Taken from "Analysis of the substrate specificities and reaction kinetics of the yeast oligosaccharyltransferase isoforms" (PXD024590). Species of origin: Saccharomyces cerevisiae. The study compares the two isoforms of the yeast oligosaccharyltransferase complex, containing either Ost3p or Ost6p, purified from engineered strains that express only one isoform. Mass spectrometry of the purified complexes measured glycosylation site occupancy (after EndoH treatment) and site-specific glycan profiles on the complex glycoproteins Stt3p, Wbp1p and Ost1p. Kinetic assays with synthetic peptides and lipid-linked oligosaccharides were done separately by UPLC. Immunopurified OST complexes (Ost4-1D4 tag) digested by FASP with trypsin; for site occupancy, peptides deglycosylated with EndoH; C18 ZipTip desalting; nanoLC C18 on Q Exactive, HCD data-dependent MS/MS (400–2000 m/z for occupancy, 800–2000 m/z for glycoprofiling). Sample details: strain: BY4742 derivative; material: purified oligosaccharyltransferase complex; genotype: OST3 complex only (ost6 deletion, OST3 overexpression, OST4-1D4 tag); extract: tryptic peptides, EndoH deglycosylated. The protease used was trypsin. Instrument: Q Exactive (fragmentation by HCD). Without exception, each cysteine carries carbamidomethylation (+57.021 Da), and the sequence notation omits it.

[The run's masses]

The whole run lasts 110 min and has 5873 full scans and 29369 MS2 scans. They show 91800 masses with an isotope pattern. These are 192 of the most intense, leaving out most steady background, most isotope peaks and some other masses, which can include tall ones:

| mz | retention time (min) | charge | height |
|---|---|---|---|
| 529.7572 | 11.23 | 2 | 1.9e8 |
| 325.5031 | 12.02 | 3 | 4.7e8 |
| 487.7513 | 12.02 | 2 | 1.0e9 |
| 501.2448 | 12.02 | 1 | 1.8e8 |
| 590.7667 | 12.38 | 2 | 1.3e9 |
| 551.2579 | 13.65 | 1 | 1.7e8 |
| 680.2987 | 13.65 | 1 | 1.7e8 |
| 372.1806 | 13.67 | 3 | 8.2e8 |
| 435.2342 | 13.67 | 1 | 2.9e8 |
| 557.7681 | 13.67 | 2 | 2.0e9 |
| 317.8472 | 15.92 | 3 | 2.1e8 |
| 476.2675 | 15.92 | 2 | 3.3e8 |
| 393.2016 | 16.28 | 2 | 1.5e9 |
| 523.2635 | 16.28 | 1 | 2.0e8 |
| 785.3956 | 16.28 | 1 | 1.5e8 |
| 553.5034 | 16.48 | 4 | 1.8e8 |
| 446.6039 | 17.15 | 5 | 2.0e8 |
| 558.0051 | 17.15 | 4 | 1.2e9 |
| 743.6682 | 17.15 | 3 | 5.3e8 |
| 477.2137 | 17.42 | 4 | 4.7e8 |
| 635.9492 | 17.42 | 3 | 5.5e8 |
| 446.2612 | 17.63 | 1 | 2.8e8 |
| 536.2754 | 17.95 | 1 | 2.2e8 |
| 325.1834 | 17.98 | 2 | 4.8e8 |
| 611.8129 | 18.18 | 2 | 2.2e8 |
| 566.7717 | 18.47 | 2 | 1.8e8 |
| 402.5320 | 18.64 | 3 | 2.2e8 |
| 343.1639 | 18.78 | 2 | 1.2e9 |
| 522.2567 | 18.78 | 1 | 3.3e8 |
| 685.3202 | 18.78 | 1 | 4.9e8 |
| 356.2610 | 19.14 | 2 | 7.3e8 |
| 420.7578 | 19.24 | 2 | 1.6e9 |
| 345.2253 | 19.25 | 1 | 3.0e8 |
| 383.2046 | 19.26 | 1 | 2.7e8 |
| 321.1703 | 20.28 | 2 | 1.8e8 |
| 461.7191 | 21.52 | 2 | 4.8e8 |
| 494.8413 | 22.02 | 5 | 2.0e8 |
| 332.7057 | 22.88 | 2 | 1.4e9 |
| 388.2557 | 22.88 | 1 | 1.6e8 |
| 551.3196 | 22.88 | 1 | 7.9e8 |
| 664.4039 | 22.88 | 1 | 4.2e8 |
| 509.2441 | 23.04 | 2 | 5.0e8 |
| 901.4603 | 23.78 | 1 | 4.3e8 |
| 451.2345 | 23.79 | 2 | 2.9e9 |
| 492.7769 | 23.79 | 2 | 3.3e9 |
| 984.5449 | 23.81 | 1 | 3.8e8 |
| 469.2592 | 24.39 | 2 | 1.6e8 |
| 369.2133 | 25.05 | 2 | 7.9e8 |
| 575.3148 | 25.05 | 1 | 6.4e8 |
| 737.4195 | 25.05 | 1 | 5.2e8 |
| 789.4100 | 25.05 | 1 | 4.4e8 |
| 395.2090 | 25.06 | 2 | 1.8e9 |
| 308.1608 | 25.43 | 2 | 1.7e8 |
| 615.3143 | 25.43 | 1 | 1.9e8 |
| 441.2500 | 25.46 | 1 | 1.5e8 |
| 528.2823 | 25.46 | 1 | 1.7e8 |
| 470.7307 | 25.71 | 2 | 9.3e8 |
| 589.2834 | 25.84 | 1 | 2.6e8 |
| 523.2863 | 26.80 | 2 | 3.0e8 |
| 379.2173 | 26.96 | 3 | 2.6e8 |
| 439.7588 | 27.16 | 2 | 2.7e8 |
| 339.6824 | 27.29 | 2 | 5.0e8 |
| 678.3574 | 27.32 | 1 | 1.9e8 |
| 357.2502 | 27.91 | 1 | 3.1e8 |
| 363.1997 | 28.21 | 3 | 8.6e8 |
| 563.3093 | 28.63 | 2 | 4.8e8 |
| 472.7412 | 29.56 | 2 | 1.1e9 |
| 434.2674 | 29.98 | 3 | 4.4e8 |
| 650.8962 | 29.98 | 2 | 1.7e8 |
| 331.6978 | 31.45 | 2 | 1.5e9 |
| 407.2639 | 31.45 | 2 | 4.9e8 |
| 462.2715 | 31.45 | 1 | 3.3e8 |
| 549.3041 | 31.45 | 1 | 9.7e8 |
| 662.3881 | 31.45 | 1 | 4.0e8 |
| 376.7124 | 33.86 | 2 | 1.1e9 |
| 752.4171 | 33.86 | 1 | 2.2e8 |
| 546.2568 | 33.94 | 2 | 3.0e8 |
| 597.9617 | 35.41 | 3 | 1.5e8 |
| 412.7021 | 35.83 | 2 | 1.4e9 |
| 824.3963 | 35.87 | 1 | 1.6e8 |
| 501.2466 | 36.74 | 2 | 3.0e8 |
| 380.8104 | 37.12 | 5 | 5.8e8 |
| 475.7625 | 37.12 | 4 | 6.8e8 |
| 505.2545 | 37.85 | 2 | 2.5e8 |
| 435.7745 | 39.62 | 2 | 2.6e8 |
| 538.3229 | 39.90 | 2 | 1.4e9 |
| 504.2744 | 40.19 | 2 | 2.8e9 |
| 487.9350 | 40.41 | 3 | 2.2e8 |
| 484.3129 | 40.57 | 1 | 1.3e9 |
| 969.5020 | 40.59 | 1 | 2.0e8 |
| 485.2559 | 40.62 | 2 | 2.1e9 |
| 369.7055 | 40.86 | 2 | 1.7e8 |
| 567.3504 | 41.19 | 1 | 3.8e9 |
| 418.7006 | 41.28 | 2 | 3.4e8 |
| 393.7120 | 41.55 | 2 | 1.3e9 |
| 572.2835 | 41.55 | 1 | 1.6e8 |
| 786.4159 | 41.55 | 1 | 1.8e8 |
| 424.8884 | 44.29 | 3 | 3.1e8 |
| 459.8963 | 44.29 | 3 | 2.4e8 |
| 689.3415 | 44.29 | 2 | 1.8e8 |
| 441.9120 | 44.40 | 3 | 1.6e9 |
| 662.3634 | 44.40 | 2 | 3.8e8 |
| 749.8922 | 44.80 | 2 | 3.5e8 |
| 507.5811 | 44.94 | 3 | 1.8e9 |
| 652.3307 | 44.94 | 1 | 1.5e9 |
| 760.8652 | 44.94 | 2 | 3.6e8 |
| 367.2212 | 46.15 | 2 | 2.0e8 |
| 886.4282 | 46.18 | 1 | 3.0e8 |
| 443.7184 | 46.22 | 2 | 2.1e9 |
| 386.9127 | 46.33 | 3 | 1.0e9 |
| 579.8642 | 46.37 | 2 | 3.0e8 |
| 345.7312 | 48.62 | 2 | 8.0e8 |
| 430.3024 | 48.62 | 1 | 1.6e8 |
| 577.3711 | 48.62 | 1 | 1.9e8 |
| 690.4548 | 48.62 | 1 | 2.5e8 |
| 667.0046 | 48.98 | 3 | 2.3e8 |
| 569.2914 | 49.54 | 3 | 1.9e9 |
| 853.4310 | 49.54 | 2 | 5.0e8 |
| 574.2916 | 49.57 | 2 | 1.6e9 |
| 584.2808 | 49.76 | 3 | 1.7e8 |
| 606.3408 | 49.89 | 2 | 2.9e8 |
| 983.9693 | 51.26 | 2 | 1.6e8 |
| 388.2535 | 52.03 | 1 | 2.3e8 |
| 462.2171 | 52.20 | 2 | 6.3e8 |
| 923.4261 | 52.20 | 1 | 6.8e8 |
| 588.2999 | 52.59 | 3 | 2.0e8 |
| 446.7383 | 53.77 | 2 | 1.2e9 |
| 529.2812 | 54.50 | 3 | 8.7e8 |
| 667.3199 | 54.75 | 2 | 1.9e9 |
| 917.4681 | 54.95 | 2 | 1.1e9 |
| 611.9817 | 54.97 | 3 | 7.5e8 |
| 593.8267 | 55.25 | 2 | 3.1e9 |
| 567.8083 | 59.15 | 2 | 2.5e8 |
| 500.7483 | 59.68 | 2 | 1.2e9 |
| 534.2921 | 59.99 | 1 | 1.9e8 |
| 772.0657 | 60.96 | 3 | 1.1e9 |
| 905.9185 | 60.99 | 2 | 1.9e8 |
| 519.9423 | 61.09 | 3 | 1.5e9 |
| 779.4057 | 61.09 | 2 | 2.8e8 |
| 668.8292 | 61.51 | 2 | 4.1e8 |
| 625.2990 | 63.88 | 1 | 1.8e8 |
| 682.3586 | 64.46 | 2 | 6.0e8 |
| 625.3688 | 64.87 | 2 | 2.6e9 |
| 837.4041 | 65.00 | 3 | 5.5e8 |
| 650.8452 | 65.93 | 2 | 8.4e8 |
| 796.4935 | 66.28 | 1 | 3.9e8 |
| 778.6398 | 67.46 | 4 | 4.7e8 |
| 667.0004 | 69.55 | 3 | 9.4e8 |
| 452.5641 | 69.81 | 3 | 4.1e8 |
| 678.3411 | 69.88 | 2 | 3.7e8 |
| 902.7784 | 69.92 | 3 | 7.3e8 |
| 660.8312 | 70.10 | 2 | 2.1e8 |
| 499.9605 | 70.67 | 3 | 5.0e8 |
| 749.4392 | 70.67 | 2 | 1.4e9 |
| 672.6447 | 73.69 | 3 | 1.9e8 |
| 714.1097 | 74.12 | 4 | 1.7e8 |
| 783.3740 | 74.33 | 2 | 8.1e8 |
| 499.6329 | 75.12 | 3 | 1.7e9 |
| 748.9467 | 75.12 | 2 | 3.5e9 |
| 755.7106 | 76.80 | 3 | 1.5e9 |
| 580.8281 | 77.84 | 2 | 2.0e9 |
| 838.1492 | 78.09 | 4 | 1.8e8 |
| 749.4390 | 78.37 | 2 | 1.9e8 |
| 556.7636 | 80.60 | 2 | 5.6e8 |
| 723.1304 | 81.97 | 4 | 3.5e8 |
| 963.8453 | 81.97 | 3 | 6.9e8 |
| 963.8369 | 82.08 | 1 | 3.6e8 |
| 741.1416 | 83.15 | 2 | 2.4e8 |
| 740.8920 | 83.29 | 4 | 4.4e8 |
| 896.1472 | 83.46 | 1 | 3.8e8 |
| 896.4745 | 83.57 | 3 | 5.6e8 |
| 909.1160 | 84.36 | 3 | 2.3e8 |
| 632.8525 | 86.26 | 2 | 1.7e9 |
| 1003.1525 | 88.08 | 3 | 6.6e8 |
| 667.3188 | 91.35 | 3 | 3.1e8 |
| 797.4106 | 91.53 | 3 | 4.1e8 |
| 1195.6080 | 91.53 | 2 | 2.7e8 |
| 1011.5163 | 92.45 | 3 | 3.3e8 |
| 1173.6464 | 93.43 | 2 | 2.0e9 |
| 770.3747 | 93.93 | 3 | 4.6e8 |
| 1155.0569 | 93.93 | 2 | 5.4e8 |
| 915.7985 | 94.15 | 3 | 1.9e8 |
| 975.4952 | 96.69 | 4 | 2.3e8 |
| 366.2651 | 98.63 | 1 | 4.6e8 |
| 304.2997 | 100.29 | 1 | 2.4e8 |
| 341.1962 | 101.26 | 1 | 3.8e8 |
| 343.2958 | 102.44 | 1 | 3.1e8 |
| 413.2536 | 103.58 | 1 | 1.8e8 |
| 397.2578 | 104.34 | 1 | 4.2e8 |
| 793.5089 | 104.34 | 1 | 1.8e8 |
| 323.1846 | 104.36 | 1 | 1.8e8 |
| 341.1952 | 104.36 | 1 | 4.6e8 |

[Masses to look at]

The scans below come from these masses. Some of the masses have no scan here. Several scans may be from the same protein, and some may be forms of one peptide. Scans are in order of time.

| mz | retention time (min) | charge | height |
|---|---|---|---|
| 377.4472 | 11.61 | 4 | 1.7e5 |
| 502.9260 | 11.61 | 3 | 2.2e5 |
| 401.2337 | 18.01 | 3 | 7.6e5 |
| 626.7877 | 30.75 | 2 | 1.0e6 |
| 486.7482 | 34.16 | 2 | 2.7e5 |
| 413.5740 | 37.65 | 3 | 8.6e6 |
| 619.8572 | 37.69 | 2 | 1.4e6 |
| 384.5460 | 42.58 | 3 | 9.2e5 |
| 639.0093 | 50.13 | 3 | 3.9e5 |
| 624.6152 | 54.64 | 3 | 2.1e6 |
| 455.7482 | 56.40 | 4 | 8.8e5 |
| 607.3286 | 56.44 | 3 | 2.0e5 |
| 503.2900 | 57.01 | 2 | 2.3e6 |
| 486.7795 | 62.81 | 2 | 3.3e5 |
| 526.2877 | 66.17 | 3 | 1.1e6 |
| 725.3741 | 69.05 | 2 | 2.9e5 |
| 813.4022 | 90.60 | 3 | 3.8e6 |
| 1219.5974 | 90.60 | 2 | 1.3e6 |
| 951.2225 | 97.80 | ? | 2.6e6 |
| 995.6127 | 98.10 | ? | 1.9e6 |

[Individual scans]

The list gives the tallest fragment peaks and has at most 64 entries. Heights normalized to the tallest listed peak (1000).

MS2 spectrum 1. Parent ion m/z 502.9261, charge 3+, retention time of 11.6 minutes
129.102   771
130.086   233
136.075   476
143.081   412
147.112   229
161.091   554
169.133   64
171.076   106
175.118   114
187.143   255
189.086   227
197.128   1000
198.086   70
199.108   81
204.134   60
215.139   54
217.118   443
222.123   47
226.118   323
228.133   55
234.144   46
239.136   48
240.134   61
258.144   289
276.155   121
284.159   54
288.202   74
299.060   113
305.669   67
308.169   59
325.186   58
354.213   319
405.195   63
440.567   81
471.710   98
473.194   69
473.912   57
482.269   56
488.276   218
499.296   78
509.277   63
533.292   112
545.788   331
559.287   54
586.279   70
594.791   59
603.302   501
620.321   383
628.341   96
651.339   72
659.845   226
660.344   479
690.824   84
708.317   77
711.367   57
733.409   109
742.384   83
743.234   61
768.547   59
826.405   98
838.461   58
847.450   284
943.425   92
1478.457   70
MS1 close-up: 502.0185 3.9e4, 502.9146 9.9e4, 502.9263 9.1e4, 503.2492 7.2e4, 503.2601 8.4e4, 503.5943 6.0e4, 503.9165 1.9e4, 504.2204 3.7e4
Hits:
- STLDDKNISKEEK, probability 0.99
Assignments: 129.102 y1-H2O | 130.086 y1-NH3 | 147.112 y1 | 161.091 a2 | 171.076 b2-H2O | 189.086 b2 | 258.144 y2-H2O | 276.155 y2 | 284.159 b3-H2O | 405.195 y3 | 473.194 internal DDKN | 473.912 y12+++ | 488.276 y8++ | 533.292 y4 | 545.788 y9++ | 594.791 y10-NH3++ | 603.302 y10++ | 620.321 y5 | 659.845 y11++ | 733.409 y6 | 847.450 y7

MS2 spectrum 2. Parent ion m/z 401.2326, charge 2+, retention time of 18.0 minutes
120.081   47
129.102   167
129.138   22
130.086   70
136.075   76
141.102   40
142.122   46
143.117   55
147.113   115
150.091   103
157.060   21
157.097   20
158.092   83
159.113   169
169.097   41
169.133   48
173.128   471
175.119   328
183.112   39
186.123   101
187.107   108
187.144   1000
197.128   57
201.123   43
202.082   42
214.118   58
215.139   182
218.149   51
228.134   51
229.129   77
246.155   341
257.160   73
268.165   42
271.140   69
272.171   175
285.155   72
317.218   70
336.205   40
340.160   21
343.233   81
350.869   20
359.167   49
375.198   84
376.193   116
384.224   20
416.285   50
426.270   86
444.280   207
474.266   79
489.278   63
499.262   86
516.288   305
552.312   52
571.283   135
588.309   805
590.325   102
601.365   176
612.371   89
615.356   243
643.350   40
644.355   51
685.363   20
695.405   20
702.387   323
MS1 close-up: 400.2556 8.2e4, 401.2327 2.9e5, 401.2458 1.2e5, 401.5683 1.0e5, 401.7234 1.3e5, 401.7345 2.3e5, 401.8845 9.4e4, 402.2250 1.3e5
Hits:
- VSVNGVAR, probability 0.85
- other, probability 0.15
Assignments: 158.092 y1-NH3 | 159.113 a2 | 169.097 b2-H2O | 175.119 y1 | 187.107 b2 | 228.134 internal GVA | 229.129 y2-NH3 | 246.155 y2 | 268.165 b3-H2O | 271.140 internal VNG | 499.262 y5-NH3 | 516.288 y5 | 615.356 y6 | 685.363 y7-NH3 | 702.387 y7

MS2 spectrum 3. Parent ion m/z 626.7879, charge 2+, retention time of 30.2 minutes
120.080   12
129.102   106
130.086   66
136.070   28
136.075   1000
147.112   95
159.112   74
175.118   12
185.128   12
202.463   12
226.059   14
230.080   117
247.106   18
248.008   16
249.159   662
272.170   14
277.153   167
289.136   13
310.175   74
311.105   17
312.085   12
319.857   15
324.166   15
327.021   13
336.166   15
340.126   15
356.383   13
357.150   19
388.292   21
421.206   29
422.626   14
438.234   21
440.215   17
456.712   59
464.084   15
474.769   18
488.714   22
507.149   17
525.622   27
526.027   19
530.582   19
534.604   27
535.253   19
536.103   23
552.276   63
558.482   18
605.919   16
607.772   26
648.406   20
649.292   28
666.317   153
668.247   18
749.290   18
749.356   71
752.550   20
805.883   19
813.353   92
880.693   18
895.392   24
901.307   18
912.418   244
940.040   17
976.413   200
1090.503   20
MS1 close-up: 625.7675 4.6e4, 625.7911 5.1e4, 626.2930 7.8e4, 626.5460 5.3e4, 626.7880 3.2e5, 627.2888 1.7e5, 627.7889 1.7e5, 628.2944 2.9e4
Hits:
- YLYM[Oxidation]NNQYK, probability 0.99
Assignments: 129.102 y1-H2O | 130.086 y1-NH3 | 136.075 imm. Y | 147.112 y1 | 249.159 a2 | 277.153 b2 | 310.175 y2 | 311.105 internal YM[Oxidation] | 357.150 internal NNQ | 421.206 y3-NH3 | 438.234 y3 | 440.215 b3 | 456.712 y7-CH4SO++ | 488.714 y7++ | 535.253 y4-NH3 | 552.276 y4 | 649.292 y5-NH3 | 666.317 y5 | 749.356 y6-CH4SO | 813.353 y6 | 912.418 y7-CH4SO | 976.413 y7

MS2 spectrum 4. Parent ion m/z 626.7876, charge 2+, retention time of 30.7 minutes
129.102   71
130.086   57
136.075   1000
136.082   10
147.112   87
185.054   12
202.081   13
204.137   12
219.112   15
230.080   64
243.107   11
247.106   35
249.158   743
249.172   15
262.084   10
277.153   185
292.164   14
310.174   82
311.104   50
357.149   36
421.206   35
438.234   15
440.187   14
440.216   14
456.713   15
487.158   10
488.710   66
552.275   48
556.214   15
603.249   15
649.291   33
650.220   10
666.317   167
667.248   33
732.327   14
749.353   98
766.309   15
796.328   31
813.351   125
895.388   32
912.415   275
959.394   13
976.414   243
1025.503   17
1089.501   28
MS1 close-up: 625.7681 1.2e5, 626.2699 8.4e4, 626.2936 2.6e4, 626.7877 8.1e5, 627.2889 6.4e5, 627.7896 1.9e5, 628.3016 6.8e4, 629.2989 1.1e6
The same precursor as scan 3. The peaks in common include scan 3's y1, y2, y3, y4, y5, y6, y7 and y7++.
Hits:
- YLYM[Oxidation]NNQYK, probability 0.99
Assignments: 129.102 y1-H2O | 130.086 y1-NH3 | 136.075 imm. Y | 147.112 y1 | 243.107 internal NQ | 249.158 a2 | 262.084 internal M[Oxidation]N | 277.153 b2 | 292.164 y2-H2O | 310.174 y2 | 311.104 internal YM[Oxidation] | 357.149 internal NNQ | 421.206 y3-NH3 | 438.234 y3 | 440.216 b3 | 456.713 y7-CH4SO++ | 488.710 y7++ | 552.275 y4 | 649.291 y5-NH3 | 666.317 y5 | 749.353 y6-CH4SO | 796.328 y6-NH3 | 813.351 y6 | 912.415 y7-CH4SO | 959.394 y7-NH3 | 976.414 y7 | 1025.503 y8-CH4SO | 1089.501 y8

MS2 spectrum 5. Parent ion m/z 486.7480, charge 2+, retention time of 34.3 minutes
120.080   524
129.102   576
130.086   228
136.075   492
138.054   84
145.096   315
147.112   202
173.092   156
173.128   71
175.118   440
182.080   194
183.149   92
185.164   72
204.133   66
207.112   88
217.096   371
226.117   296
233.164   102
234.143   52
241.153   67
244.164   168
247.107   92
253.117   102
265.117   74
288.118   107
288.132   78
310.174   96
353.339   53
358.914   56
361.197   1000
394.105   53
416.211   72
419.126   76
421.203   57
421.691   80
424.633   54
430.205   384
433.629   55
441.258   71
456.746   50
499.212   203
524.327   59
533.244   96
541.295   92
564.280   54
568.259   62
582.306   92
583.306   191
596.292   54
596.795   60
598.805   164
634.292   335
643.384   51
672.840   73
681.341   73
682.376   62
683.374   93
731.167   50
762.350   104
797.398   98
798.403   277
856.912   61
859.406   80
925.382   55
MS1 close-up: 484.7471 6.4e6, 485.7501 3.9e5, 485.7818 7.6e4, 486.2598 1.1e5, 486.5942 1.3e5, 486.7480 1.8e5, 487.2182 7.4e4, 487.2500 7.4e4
Hits:
- IPQTGDWR, probability 0.99
Assignments: 175.118 y1 | 183.149 a2 | 361.197 y2 | 421.203 y7-H2O++ | 421.691 y7-NH3++ | 430.205 y7++ | 499.212 internal PQTGD | 533.244 y4 | 634.292 y5 | 762.350 y6 | 859.406 y7

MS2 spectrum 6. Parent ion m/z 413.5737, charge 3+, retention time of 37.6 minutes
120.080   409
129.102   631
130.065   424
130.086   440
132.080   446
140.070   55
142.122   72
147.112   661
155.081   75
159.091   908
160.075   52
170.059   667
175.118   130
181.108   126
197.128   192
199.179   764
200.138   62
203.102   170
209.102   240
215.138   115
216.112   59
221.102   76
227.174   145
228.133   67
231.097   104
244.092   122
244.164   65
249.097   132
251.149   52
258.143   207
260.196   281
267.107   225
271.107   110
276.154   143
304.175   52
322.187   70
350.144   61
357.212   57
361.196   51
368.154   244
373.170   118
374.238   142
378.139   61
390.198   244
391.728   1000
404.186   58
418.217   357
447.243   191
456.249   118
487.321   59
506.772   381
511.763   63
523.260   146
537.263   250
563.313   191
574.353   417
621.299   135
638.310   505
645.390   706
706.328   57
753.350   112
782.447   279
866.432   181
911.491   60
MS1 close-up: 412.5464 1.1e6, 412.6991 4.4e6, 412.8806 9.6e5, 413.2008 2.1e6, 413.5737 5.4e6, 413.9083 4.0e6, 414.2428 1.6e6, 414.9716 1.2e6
Hits:
- ILTEHASLNLK, probability 0.99
Assignments: 129.102 y1-H2O | 130.086 y1-NH3 | 147.112 y1 | 181.108 internal HA-CO | 197.128 internal LT-H2O | 199.179 a2 | 200.138 internal LN-CO | 203.102 internal TE-CO | 209.102 internal HA | 215.138 internal LT | 227.174 b2 | 228.133 internal LN | 231.097 internal TE | 244.164 y4++ | 249.097 internal EH-H2O | 260.196 y2 | 267.107 internal EH | 350.144 internal TEH-H2O | 357.212 y3-NH3 | 368.154 internal TEH | 374.238 y3 | 391.728 y7++ | 447.243 y8-H2O++ | 456.249 y8++ | 487.321 y4 | 506.772 y9++ | 563.313 y10++ | 574.353 y5 | 645.390 y6 | 782.447 y7 | 911.491 y8

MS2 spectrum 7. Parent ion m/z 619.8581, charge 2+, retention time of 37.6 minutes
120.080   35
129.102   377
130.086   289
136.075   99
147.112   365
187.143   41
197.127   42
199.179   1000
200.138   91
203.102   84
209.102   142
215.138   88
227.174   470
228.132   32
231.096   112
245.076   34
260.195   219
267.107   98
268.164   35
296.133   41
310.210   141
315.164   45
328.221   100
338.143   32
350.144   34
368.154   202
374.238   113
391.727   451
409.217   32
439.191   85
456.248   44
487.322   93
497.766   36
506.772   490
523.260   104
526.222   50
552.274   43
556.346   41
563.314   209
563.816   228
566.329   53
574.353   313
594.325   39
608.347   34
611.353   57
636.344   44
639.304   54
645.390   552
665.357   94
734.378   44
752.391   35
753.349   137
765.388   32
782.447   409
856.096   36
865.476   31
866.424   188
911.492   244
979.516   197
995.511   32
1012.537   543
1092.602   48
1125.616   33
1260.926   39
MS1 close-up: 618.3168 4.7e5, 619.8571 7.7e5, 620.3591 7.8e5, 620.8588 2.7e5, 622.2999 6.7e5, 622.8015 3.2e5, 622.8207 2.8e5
The same neutral mass as scan 6, at another charge and at about the same time. Shared peaks include scan 6's y5, y6, y7, y7++, y8, y8++, y9++ and y10++.
Hits:
- ILTEHASLNLK, probability 0.99
Assignments: 129.102 y1-H2O | 130.086 y1-NH3 | 147.112 y1 | 187.143 internal LT-CO | 197.127 internal LT-H2O | 199.179 a2 | 200.138 internal LN-CO | 203.102 internal TE-CO | 209.102 internal HA | 215.138 internal LT | 227.174 b2 | 228.132 internal LN | 231.096 internal TE | 260.195 y2 | 267.107 internal EH | 296.133 internal HAS | 310.210 b3-H2O | 315.164 internal SLN | 328.221 b3 | 338.143 internal EHA | 350.144 internal TEH-H2O | 368.154 internal TEH | 374.238 y3 | 391.727 y7++ | 409.217 internal HASL | 439.191 internal TEHA | 456.248 y8++ | 487.322 y4 | 497.766 y9-H2O++ | 506.772 y9++ | 556.346 y5-H2O | 563.314 y10++ | 563.816 y10++ M+1 | 566.329 a5 | 574.353 y5 | 594.325 b5 | 645.390 y6 | 665.357 b6 | 734.378 b7-H2O | 752.391 b7 | 782.447 y7 | 865.476 b8 | 911.492 y8 | 979.516 b9 | 995.511 y9-NH3 | 1012.537 y9 | 1092.602 b10 | 1125.616 y10

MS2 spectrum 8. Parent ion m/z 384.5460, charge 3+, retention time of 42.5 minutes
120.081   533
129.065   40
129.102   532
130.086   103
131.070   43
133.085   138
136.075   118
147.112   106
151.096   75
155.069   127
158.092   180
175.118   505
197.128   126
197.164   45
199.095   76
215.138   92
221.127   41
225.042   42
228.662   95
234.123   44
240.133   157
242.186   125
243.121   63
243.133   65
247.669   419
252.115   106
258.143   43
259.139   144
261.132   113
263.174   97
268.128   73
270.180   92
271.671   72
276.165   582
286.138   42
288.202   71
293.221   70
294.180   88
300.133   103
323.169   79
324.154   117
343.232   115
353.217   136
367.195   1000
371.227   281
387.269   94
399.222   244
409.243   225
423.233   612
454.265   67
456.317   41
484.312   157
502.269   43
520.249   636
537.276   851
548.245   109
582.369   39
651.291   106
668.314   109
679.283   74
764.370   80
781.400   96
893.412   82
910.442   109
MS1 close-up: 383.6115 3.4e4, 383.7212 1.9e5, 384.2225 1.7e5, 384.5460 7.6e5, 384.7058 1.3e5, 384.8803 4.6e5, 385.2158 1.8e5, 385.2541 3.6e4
Hits:
- LKELMNFTR, probability 0.99
Assignments: 120.081 imm. F | 158.092 y1-NH3 | 175.118 y1 | 215.138 internal EL-CO | 240.133 internal KE-H2O | 242.186 b2 | 243.133 internal EL | 258.143 internal KE | 259.139 y2-NH3 | 276.165 y2 | 343.232 a3 | 353.217 b3-H2O | 371.227 b3 | 423.233 y3 | 456.317 a4 | 484.312 b4 | 502.269 internal KELM | 520.249 y4-NH3 | 537.276 y4 | 651.291 y5-NH3 | 668.314 y5 | 764.370 y6-NH3 | 781.400 y6 | 893.412 y7-NH3 | 910.442 y7

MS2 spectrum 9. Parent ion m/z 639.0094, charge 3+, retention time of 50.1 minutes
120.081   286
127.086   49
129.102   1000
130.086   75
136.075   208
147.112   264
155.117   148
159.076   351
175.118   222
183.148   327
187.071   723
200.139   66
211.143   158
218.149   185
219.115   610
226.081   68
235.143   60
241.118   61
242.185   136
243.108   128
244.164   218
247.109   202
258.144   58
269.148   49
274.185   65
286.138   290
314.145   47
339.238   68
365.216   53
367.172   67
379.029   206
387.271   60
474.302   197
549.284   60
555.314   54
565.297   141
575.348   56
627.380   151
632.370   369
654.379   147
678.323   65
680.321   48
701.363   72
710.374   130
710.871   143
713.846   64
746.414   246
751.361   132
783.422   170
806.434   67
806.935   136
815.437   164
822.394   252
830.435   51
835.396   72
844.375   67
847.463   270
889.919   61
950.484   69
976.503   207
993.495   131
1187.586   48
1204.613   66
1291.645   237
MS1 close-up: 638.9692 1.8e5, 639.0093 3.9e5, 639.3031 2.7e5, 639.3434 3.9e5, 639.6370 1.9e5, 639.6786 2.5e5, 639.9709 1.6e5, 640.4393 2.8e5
Hits:
- DAVPIKSEVETNGTSIVR, probability 0.99
Assignments: 159.076 a2 | 175.118 y1 | 187.071 b2 | 258.144 a3 | 274.185 y2 | 286.138 b3 | 339.238 internal PIK | 387.271 y3 | 474.302 y4 | 555.314 internal PIKSE | 575.348 y5 | 632.370 y6 | 654.379 internal PIKSEV | 701.363 y13-H2O++ | 710.374 y13++ | 710.871 y13++ M+1 | 746.414 y7 | 806.434 y15-H2O++ | 806.935 y15-NH3++ | 815.437 y15++ | 830.435 y8-NH3 | 847.463 y8 | 976.503 y9 | 1187.586 y11-NH3 | 1204.613 y11 | 1291.645 y12

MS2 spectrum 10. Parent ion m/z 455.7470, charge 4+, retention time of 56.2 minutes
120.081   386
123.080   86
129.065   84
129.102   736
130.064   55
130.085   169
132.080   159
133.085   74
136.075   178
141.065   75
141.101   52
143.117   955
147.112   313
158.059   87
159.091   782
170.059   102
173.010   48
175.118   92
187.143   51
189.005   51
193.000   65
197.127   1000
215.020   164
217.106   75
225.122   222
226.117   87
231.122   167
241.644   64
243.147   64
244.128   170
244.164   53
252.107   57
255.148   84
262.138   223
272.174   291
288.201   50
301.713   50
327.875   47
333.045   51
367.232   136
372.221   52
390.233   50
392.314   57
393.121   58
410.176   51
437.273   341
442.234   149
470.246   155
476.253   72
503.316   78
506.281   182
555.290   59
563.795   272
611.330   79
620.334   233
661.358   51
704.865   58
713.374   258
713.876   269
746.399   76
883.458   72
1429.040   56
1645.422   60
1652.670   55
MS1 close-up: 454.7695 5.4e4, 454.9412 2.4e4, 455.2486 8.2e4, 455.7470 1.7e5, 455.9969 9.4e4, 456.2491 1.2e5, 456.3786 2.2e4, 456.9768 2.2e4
Hits:
- [Gln->pyro-Glu]-QLGIWIDKHNEIKDK, probability 0.99
Assignments: 129.102 y1-H2O | 130.085 y1-NH3 | 147.112 y1 | 159.091 imm. W | 197.127 a2 | 225.122 b2 | 244.128 y2-H2O | 252.107 internal HN | 262.138 y2 | 372.221 y3-H2O | 390.233 y3 | 442.234 y7++ | 503.316 y4 | 506.281 y8++ | 563.795 y9++ | 611.330 y10-H2O++ | 620.334 y10++ | 704.865 y11-NH3++ | 713.374 y11++ | 713.876 y11++ M+1 | 746.399 y6 | 883.458 y7

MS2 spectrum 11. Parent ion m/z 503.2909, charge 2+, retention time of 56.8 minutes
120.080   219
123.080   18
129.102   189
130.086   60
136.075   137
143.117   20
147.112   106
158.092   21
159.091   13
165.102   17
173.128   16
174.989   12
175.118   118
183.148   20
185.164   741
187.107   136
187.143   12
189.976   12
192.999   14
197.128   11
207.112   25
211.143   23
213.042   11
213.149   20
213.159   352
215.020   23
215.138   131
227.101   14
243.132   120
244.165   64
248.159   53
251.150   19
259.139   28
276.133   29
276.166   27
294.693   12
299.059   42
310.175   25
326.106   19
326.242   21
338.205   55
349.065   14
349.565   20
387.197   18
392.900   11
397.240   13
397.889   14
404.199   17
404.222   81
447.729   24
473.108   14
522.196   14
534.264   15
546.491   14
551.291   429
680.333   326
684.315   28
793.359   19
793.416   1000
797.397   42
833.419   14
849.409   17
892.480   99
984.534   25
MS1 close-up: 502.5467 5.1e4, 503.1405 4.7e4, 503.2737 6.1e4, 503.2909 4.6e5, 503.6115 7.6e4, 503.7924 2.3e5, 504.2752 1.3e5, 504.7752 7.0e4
Hits:
- LVLEFQTR, probability 0.99
Assignments: 120.080 imm. F | 158.092 y1-NH3 | 175.118 y1 | 185.164 a2 | 213.159 b2 | 215.138 internal LE-CO | 243.132 internal LE | 259.139 y2-NH3 | 276.133 internal FQ | 276.166 y2 | 326.242 b3 | 387.197 y3-NH3 | 404.222 y3 | 534.264 y4-NH3 | 551.291 y4 | 680.333 y5 | 793.416 y6 | 892.480 y7

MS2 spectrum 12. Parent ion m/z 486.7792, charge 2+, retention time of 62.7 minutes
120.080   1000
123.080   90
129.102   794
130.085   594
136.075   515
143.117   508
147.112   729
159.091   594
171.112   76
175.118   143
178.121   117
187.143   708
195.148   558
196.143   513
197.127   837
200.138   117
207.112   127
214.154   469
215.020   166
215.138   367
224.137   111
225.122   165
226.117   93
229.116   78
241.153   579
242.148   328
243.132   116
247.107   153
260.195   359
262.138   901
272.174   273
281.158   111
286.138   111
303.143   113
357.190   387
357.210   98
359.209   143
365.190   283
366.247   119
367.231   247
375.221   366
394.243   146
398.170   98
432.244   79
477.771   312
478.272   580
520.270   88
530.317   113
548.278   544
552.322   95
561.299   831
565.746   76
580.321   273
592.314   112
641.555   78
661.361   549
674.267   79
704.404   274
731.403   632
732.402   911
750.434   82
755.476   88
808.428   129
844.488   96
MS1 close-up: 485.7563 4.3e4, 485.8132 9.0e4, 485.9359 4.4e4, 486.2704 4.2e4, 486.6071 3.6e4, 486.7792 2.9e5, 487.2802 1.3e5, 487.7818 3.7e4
Hits:
- QLGIWIDK, probability 0.95
Assignments: 129.102 y1-H2O | 130.085 y1-NH3 | 147.112 y1 | 159.091 imm. W | 214.154 a2 | 224.137 b2-H2O | 225.122 b2-NH3 | 242.148 b2 | 262.138 y2 | 357.190 internal GIW | 357.210 y3-H2O | 375.221 y3 | 394.243 b4-H2O | 477.771 precursor-H2O++ | 561.299 y4 | 580.321 b5-H2O | 731.403 y6 | 808.428 b7-H2O | 844.488 y7

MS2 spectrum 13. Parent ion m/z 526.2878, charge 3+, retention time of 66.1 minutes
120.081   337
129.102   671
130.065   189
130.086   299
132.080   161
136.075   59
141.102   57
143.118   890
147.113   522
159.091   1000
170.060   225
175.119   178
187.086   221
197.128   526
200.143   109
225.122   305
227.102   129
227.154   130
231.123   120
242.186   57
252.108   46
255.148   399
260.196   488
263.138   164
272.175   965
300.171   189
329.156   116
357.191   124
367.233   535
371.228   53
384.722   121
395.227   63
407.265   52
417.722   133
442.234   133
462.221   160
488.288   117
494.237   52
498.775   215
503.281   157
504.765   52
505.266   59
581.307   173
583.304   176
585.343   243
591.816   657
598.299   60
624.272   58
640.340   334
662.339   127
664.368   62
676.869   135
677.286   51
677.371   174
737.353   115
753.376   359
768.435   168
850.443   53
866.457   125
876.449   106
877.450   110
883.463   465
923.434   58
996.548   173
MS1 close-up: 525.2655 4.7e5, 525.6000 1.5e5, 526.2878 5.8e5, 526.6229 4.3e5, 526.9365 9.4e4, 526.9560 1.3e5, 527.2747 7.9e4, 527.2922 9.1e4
Against scan 10, the neutral mass is about 243.12 Da lighter. Shared peaks include scan 10's b2 and y1. Shifted by that mass, divided by the ion's charge: scan 10's y4 to 260.196 (y2 here), y6 to 503.281 (y4 here), y7 to 640.340 (y5 here), y8++ to 384.722 (y6++ here), y9++ to 442.234 (y7++ here).
Hits:
- [Gln->pyro-Glu]-QLGIWIDKHNEIK, probability 0.99
Assignments: 129.102 y1-H2O | 130.086 y1-NH3 | 147.113 y1 | 159.091 imm. W | 197.128 a2 | 225.122 b2 | 242.186 y2-H2O | 252.108 internal HN | 260.196 y2 | 272.175 internal IW-CO | 300.171 internal IW | 357.191 internal GIW | 367.233 a4 | 371.228 y3-H2O | 384.722 y6++ | 395.227 b4 | 442.234 y7++ | 494.237 internal HNEI | 498.775 y8++ | 503.281 y4 | 581.307 b5 | 583.304 y9-NH3++ | 591.816 y9++ | 640.340 y5 | 676.869 y11++ | 677.371 b6-NH3 | 768.435 y6 | 883.463 y7 | 996.548 y8

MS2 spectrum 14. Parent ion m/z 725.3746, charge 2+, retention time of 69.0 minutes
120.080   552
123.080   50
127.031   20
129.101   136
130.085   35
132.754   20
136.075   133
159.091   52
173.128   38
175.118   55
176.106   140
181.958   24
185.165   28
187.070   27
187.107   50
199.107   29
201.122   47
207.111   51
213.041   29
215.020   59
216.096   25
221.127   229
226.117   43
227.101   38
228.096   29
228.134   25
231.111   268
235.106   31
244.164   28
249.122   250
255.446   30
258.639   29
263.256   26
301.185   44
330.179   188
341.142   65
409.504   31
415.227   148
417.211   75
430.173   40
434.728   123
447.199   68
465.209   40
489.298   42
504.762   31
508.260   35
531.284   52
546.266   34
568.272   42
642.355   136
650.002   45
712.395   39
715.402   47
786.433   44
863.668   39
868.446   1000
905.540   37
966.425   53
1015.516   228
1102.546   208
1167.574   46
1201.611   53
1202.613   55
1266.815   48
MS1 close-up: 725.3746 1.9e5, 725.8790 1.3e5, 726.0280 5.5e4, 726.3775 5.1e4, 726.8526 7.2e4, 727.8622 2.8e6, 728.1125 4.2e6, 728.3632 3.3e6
Hits:
- FTVSFPENINGPK, probability 0.99
Assignments: 120.080 imm. F | 129.101 y1-H2O | 130.085 y1-NH3 | 173.128 internal TV-CO | 187.107 internal VS | 199.107 internal PE-CO | 201.122 internal TV | 207.111 internal SF-CO | 221.127 a2 | 227.101 internal PE | 228.134 internal NI | 231.111 b2-H2O | 235.106 internal SF | 244.164 y2 | 249.122 b2 | 301.185 y3 | 330.179 b3-H2O | 341.142 internal PEN | 415.227 y4 | 417.211 b4-H2O | 434.728 y8++ | 508.260 y9++ | 568.272 internal PENIN | 642.355 y6 | 868.446 y8 | 1015.516 y9 | 1102.546 y10 | 1201.611 y11 | 1202.613 y11 M+1

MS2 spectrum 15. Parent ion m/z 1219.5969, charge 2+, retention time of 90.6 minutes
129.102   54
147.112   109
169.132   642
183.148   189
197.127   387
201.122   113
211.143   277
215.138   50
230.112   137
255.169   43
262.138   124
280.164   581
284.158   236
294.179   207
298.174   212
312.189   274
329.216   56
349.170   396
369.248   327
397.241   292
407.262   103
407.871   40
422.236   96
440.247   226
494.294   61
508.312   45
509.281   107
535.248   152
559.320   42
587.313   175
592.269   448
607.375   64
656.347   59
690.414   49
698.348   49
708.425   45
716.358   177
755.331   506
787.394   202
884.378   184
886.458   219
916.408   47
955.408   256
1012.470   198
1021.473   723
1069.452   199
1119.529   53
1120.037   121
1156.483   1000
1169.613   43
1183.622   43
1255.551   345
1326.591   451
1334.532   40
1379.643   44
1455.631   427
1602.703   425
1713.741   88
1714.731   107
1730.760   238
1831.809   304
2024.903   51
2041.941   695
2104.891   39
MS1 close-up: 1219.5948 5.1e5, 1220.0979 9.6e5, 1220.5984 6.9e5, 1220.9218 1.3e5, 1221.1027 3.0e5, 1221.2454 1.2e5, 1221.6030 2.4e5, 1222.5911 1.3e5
Hits:
- ISPVPLTQFEAVSNAEYGWSDK, probability 0.99
Assignments: 129.102 y1-H2O | 147.112 y1 | 169.132 internal PV-CO | 183.148 internal PL-CO | 197.127 internal PV | 201.122 b2 | 211.143 internal PL | 215.138 internal LT | 230.112 internal TQ | 262.138 y2 | 280.164 b3-H2O | 284.158 internal SPV | 294.179 internal PVP | 298.174 b3 | 312.189 internal PLT | 349.170 y3 | 369.248 a4 | 397.241 b4 | 407.262 internal PVPL | 440.247 internal PLTQ | 494.294 b5 | 508.312 internal PVPLT | 535.248 y4 | 587.313 internal PLTQF | 592.269 y5 | 607.375 b6 | 690.414 b7-H2O | 708.425 b7 | 716.358 internal PLTQFE | 755.331 y6 | 884.378 y7 | 916.408 y16++ | 955.408 y8 | 1012.470 y18-H2O++ | 1021.473 y18++ | 1069.452 y9 | 1119.529 y20++ | 1120.037 y20++ M+1 | 1156.483 y10 | 1183.622 b11 | 1255.551 y11 | 1326.591 y12 | 1455.631 y13 | 1602.703 y14 | 1713.741 y15-NH3 | 1714.731 y15-NH3 M+1 | 1730.760 y15 | 1831.809 y16 | 2024.903 y18-NH3 | 2041.941 y18

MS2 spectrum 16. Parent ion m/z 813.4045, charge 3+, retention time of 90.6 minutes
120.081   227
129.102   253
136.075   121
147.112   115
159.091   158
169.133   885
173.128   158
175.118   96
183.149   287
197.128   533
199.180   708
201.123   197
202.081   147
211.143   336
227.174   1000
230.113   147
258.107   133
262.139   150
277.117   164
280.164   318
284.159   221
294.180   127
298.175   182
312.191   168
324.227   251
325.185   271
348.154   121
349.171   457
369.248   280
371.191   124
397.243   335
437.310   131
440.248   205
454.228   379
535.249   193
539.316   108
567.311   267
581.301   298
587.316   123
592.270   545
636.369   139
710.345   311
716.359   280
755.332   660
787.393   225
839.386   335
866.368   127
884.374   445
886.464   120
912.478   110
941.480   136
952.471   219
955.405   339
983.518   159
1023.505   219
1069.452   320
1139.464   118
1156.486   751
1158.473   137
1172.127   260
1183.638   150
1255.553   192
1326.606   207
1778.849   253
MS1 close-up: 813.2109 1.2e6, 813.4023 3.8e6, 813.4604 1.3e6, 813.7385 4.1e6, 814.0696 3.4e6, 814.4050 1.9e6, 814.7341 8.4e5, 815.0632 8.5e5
Same neutral mass as scan 15, at another charge and at about the same time. Shared peaks include scan 15's y4, y5, y6, y7, y8, y9, y10 and y11.
Hits:
- ISPVPLTQFEAVSNAEYGWSDK, probability 0.99
Assignments: 120.081 imm. F | 129.102 y1-H2O | 136.075 imm. Y | 147.112 y1 | 159.091 imm. W | 173.128 a2 | 201.123 b2 | 262.139 y2 | 280.164 b3-H2O | 284.159 internal SPV | 294.180 internal PVP | 298.175 b3 | 312.191 internal PLT | 348.154 internal FEA | 349.171 y3 | 369.248 a4 | 397.243 b4 | 440.248 internal PLTQ | 535.249 y4 | 587.316 internal PLTQF | 592.270 y5 | 636.369 internal PVPLTQ | 716.359 internal PLTQFE | 755.332 y6 | 866.368 y7-H2O | 884.374 y7 | 955.405 y8 | 1069.452 y9 | 1139.464 y10-NH3 | 1156.486 y10 | 1183.638 b11 | 1255.553 y11

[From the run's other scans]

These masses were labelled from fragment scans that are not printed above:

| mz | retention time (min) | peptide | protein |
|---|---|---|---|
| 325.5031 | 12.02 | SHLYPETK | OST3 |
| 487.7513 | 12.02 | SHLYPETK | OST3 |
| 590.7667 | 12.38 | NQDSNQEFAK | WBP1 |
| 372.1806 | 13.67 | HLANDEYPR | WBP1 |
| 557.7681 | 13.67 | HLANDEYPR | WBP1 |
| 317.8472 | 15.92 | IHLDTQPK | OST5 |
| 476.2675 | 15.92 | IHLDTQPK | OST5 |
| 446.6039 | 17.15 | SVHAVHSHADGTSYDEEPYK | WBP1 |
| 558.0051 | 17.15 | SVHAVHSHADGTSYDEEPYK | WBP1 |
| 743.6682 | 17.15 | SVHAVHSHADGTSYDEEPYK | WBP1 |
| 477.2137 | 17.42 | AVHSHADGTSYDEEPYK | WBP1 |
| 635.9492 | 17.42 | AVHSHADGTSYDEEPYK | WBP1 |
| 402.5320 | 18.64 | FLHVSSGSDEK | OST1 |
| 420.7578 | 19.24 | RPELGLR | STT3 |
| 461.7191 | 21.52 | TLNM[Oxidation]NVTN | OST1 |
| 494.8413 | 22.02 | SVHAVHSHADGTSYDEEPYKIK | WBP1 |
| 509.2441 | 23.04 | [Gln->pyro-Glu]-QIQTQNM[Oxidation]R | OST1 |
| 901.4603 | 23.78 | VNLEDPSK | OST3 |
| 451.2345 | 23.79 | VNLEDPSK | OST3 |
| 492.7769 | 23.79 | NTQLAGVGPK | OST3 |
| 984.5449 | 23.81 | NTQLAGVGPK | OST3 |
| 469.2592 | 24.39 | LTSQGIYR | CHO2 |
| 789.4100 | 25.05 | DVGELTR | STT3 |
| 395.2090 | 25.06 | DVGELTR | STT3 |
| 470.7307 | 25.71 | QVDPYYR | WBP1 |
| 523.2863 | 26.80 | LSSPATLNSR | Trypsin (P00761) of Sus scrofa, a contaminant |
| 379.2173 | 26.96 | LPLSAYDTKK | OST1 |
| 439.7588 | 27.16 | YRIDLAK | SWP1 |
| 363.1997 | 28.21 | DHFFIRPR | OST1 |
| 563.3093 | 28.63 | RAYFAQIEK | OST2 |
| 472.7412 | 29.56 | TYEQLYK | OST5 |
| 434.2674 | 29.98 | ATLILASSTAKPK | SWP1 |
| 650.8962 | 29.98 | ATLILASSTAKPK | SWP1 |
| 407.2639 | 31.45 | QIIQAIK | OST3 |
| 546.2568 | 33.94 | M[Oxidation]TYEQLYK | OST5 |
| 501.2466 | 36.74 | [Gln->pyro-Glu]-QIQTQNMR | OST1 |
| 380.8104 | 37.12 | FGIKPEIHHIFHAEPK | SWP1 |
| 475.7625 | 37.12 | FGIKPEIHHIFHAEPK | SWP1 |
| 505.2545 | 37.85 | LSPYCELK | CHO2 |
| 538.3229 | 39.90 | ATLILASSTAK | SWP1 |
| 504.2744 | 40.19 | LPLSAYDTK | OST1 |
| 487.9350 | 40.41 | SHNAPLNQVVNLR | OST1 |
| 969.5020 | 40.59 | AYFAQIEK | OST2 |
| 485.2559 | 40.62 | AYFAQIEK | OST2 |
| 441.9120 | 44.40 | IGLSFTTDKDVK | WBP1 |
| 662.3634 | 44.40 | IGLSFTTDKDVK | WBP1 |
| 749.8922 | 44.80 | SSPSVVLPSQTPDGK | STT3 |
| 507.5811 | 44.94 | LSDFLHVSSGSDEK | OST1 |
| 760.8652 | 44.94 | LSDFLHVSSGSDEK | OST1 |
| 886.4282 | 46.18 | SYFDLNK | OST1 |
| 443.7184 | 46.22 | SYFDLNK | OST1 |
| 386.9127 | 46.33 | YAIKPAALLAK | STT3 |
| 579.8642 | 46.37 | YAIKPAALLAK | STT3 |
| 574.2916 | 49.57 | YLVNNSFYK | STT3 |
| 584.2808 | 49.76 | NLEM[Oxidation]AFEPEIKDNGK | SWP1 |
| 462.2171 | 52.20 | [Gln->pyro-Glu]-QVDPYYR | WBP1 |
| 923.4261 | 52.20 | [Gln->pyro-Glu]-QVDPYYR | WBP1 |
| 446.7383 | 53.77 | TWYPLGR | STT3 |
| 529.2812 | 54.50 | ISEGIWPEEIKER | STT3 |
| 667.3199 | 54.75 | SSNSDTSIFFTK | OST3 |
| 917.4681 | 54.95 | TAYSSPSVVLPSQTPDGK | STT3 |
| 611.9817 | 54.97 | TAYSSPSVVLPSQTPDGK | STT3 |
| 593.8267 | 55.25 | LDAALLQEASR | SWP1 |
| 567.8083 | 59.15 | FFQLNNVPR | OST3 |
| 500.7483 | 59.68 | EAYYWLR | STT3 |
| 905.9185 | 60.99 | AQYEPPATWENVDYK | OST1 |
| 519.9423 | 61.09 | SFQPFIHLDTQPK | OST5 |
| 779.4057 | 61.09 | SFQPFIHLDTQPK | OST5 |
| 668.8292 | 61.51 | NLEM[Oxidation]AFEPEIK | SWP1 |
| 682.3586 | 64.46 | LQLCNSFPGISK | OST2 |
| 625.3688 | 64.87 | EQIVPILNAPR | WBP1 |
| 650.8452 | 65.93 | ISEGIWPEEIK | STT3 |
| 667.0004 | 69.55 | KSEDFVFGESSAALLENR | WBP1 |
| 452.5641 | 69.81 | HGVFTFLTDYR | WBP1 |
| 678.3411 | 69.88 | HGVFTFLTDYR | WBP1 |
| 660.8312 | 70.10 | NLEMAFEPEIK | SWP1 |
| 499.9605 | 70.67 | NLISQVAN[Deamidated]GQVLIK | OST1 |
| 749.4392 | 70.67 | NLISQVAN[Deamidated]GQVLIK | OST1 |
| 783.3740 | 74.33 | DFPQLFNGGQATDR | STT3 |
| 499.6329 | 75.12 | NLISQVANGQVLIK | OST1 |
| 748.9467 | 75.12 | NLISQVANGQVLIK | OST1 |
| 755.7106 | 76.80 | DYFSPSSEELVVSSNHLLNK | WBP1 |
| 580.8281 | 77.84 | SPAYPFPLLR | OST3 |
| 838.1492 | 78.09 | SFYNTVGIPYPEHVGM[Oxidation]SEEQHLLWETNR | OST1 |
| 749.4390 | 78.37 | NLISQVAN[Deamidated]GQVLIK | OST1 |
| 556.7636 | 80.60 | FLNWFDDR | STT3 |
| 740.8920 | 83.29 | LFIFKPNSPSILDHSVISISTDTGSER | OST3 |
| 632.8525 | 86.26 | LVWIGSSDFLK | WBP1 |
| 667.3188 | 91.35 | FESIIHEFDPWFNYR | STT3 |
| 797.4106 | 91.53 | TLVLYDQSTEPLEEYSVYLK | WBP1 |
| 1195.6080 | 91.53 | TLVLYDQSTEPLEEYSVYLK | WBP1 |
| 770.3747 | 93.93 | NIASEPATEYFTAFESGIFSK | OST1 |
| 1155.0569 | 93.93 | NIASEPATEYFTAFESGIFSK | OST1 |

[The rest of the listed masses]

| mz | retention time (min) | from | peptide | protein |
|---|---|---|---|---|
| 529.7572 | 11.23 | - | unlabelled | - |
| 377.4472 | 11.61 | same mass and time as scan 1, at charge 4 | STLDDKNISKEEK | TCB2 |
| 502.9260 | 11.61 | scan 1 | STLDDKNISKEEK | TCB2 |
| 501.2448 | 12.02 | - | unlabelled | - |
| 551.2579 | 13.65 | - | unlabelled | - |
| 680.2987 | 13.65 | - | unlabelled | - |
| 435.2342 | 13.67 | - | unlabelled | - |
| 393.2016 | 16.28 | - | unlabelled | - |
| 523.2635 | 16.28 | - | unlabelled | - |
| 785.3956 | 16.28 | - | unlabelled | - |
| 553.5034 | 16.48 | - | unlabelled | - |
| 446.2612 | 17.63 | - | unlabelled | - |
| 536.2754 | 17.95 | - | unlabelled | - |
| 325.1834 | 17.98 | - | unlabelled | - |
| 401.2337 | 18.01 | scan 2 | VSVNGVAR | TCB2 |
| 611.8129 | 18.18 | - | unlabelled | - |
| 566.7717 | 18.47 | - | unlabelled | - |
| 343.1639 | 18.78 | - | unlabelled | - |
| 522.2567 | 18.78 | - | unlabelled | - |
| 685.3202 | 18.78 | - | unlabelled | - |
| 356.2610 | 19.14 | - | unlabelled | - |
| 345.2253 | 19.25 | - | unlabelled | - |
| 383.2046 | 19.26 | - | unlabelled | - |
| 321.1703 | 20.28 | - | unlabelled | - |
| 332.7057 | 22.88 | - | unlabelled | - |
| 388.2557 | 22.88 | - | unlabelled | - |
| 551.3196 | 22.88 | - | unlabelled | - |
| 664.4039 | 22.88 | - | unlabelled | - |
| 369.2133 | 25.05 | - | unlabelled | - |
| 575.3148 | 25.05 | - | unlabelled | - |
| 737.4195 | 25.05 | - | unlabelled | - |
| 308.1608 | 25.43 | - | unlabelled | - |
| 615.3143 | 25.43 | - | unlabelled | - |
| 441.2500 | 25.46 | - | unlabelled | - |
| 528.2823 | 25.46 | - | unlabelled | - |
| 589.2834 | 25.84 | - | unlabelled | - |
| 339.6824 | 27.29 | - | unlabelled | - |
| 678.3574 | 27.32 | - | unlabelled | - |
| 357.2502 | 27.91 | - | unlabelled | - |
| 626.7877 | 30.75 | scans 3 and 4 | YLYM[Oxidation]NNQYK | YEL1 |
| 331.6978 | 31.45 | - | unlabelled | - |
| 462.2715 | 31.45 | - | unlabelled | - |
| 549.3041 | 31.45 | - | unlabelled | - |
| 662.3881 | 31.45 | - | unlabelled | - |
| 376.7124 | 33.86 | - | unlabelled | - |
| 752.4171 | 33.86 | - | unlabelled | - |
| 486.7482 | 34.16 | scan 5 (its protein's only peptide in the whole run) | IPQTGDWR | ATG15 (rests on one peptide) |
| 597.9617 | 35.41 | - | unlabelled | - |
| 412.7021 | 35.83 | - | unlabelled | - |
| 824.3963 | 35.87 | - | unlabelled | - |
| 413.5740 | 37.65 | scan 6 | ILTEHASLNLK | YEL1 |
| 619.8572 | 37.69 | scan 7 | ILTEHASLNLK | YEL1 |
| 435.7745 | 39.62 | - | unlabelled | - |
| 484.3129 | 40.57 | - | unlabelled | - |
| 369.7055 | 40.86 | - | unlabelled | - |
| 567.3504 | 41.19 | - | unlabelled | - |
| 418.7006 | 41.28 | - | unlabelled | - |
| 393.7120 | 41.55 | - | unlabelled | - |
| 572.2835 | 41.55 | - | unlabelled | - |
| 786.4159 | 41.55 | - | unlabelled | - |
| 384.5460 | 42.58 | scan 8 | LKELMNFTR | YEL1 |
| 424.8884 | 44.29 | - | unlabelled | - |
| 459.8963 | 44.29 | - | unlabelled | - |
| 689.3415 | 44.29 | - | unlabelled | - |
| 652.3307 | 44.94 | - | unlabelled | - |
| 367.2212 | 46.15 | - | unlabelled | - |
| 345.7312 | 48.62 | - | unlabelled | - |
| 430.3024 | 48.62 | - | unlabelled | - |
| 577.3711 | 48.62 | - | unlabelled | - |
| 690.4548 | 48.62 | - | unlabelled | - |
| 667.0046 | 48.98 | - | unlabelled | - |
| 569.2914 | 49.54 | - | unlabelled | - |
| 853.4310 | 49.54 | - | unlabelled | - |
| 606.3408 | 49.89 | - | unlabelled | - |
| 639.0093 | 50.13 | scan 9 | DAVPIKSEVETNGTSIVR | TCB2 |
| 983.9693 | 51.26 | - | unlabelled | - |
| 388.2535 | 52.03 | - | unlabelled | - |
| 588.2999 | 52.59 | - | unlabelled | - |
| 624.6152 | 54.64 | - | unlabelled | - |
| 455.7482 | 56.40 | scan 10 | [Gln->pyro-Glu]-QLGIWIDKHNEIKDK | YEL1 |
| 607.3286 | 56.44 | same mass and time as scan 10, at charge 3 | [Gln->pyro-Glu]-QLGIWIDKHNEIKDK | YEL1 |
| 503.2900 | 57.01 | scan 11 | LVLEFQTR | YEL1 |
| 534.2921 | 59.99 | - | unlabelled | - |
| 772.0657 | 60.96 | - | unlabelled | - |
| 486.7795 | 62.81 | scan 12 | QLGIWIDK | YEL1 |
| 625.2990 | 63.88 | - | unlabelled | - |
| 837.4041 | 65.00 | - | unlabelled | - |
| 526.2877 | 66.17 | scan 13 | [Gln->pyro-Glu]-QLGIWIDKHNEIK | YEL1 |
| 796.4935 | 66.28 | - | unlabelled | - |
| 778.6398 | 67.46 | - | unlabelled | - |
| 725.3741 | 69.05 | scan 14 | FTVSFPENINGPK | YEL1 |
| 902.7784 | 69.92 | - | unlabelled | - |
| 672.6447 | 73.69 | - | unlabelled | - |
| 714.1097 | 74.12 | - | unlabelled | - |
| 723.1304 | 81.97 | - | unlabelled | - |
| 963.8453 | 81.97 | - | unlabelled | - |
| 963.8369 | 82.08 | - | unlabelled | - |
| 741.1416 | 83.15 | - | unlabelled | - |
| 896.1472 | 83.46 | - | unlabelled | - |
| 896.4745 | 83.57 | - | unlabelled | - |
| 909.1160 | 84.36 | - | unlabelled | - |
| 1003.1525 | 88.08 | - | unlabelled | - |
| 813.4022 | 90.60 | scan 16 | ISPVPLTQFEAVSNAEYGWSDK | YEL1 |
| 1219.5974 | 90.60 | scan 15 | ISPVPLTQFEAVSNAEYGWSDK | YEL1 |
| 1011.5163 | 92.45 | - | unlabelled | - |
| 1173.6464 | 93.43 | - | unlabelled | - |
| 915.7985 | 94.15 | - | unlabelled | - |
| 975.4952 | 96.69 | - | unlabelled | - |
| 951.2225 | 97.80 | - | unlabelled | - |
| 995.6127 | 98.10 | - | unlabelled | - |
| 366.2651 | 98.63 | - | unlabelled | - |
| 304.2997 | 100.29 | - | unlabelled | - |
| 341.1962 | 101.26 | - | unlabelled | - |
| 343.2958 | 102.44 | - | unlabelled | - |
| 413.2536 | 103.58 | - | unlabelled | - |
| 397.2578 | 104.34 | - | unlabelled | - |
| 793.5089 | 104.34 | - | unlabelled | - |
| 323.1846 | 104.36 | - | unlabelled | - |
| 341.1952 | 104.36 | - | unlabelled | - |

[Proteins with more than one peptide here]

- Scans 1, 2 and 9: 3 peptides of Tricalbin-2 (TCB2, P48231). These scans cover residues 33-50, 677-684 and 807-819 of its 1178 residues.
- Scans 3, 4, 6, 7, 8, 10, 11, 12, 13, 14, 15 and 16: 9 peptides of Guanine-nucleotide exchange factor YEL1 (YEL1, P34225). These scans cover residues 512-532, 551-583, 615-638 and 661-669 of its 687 residues.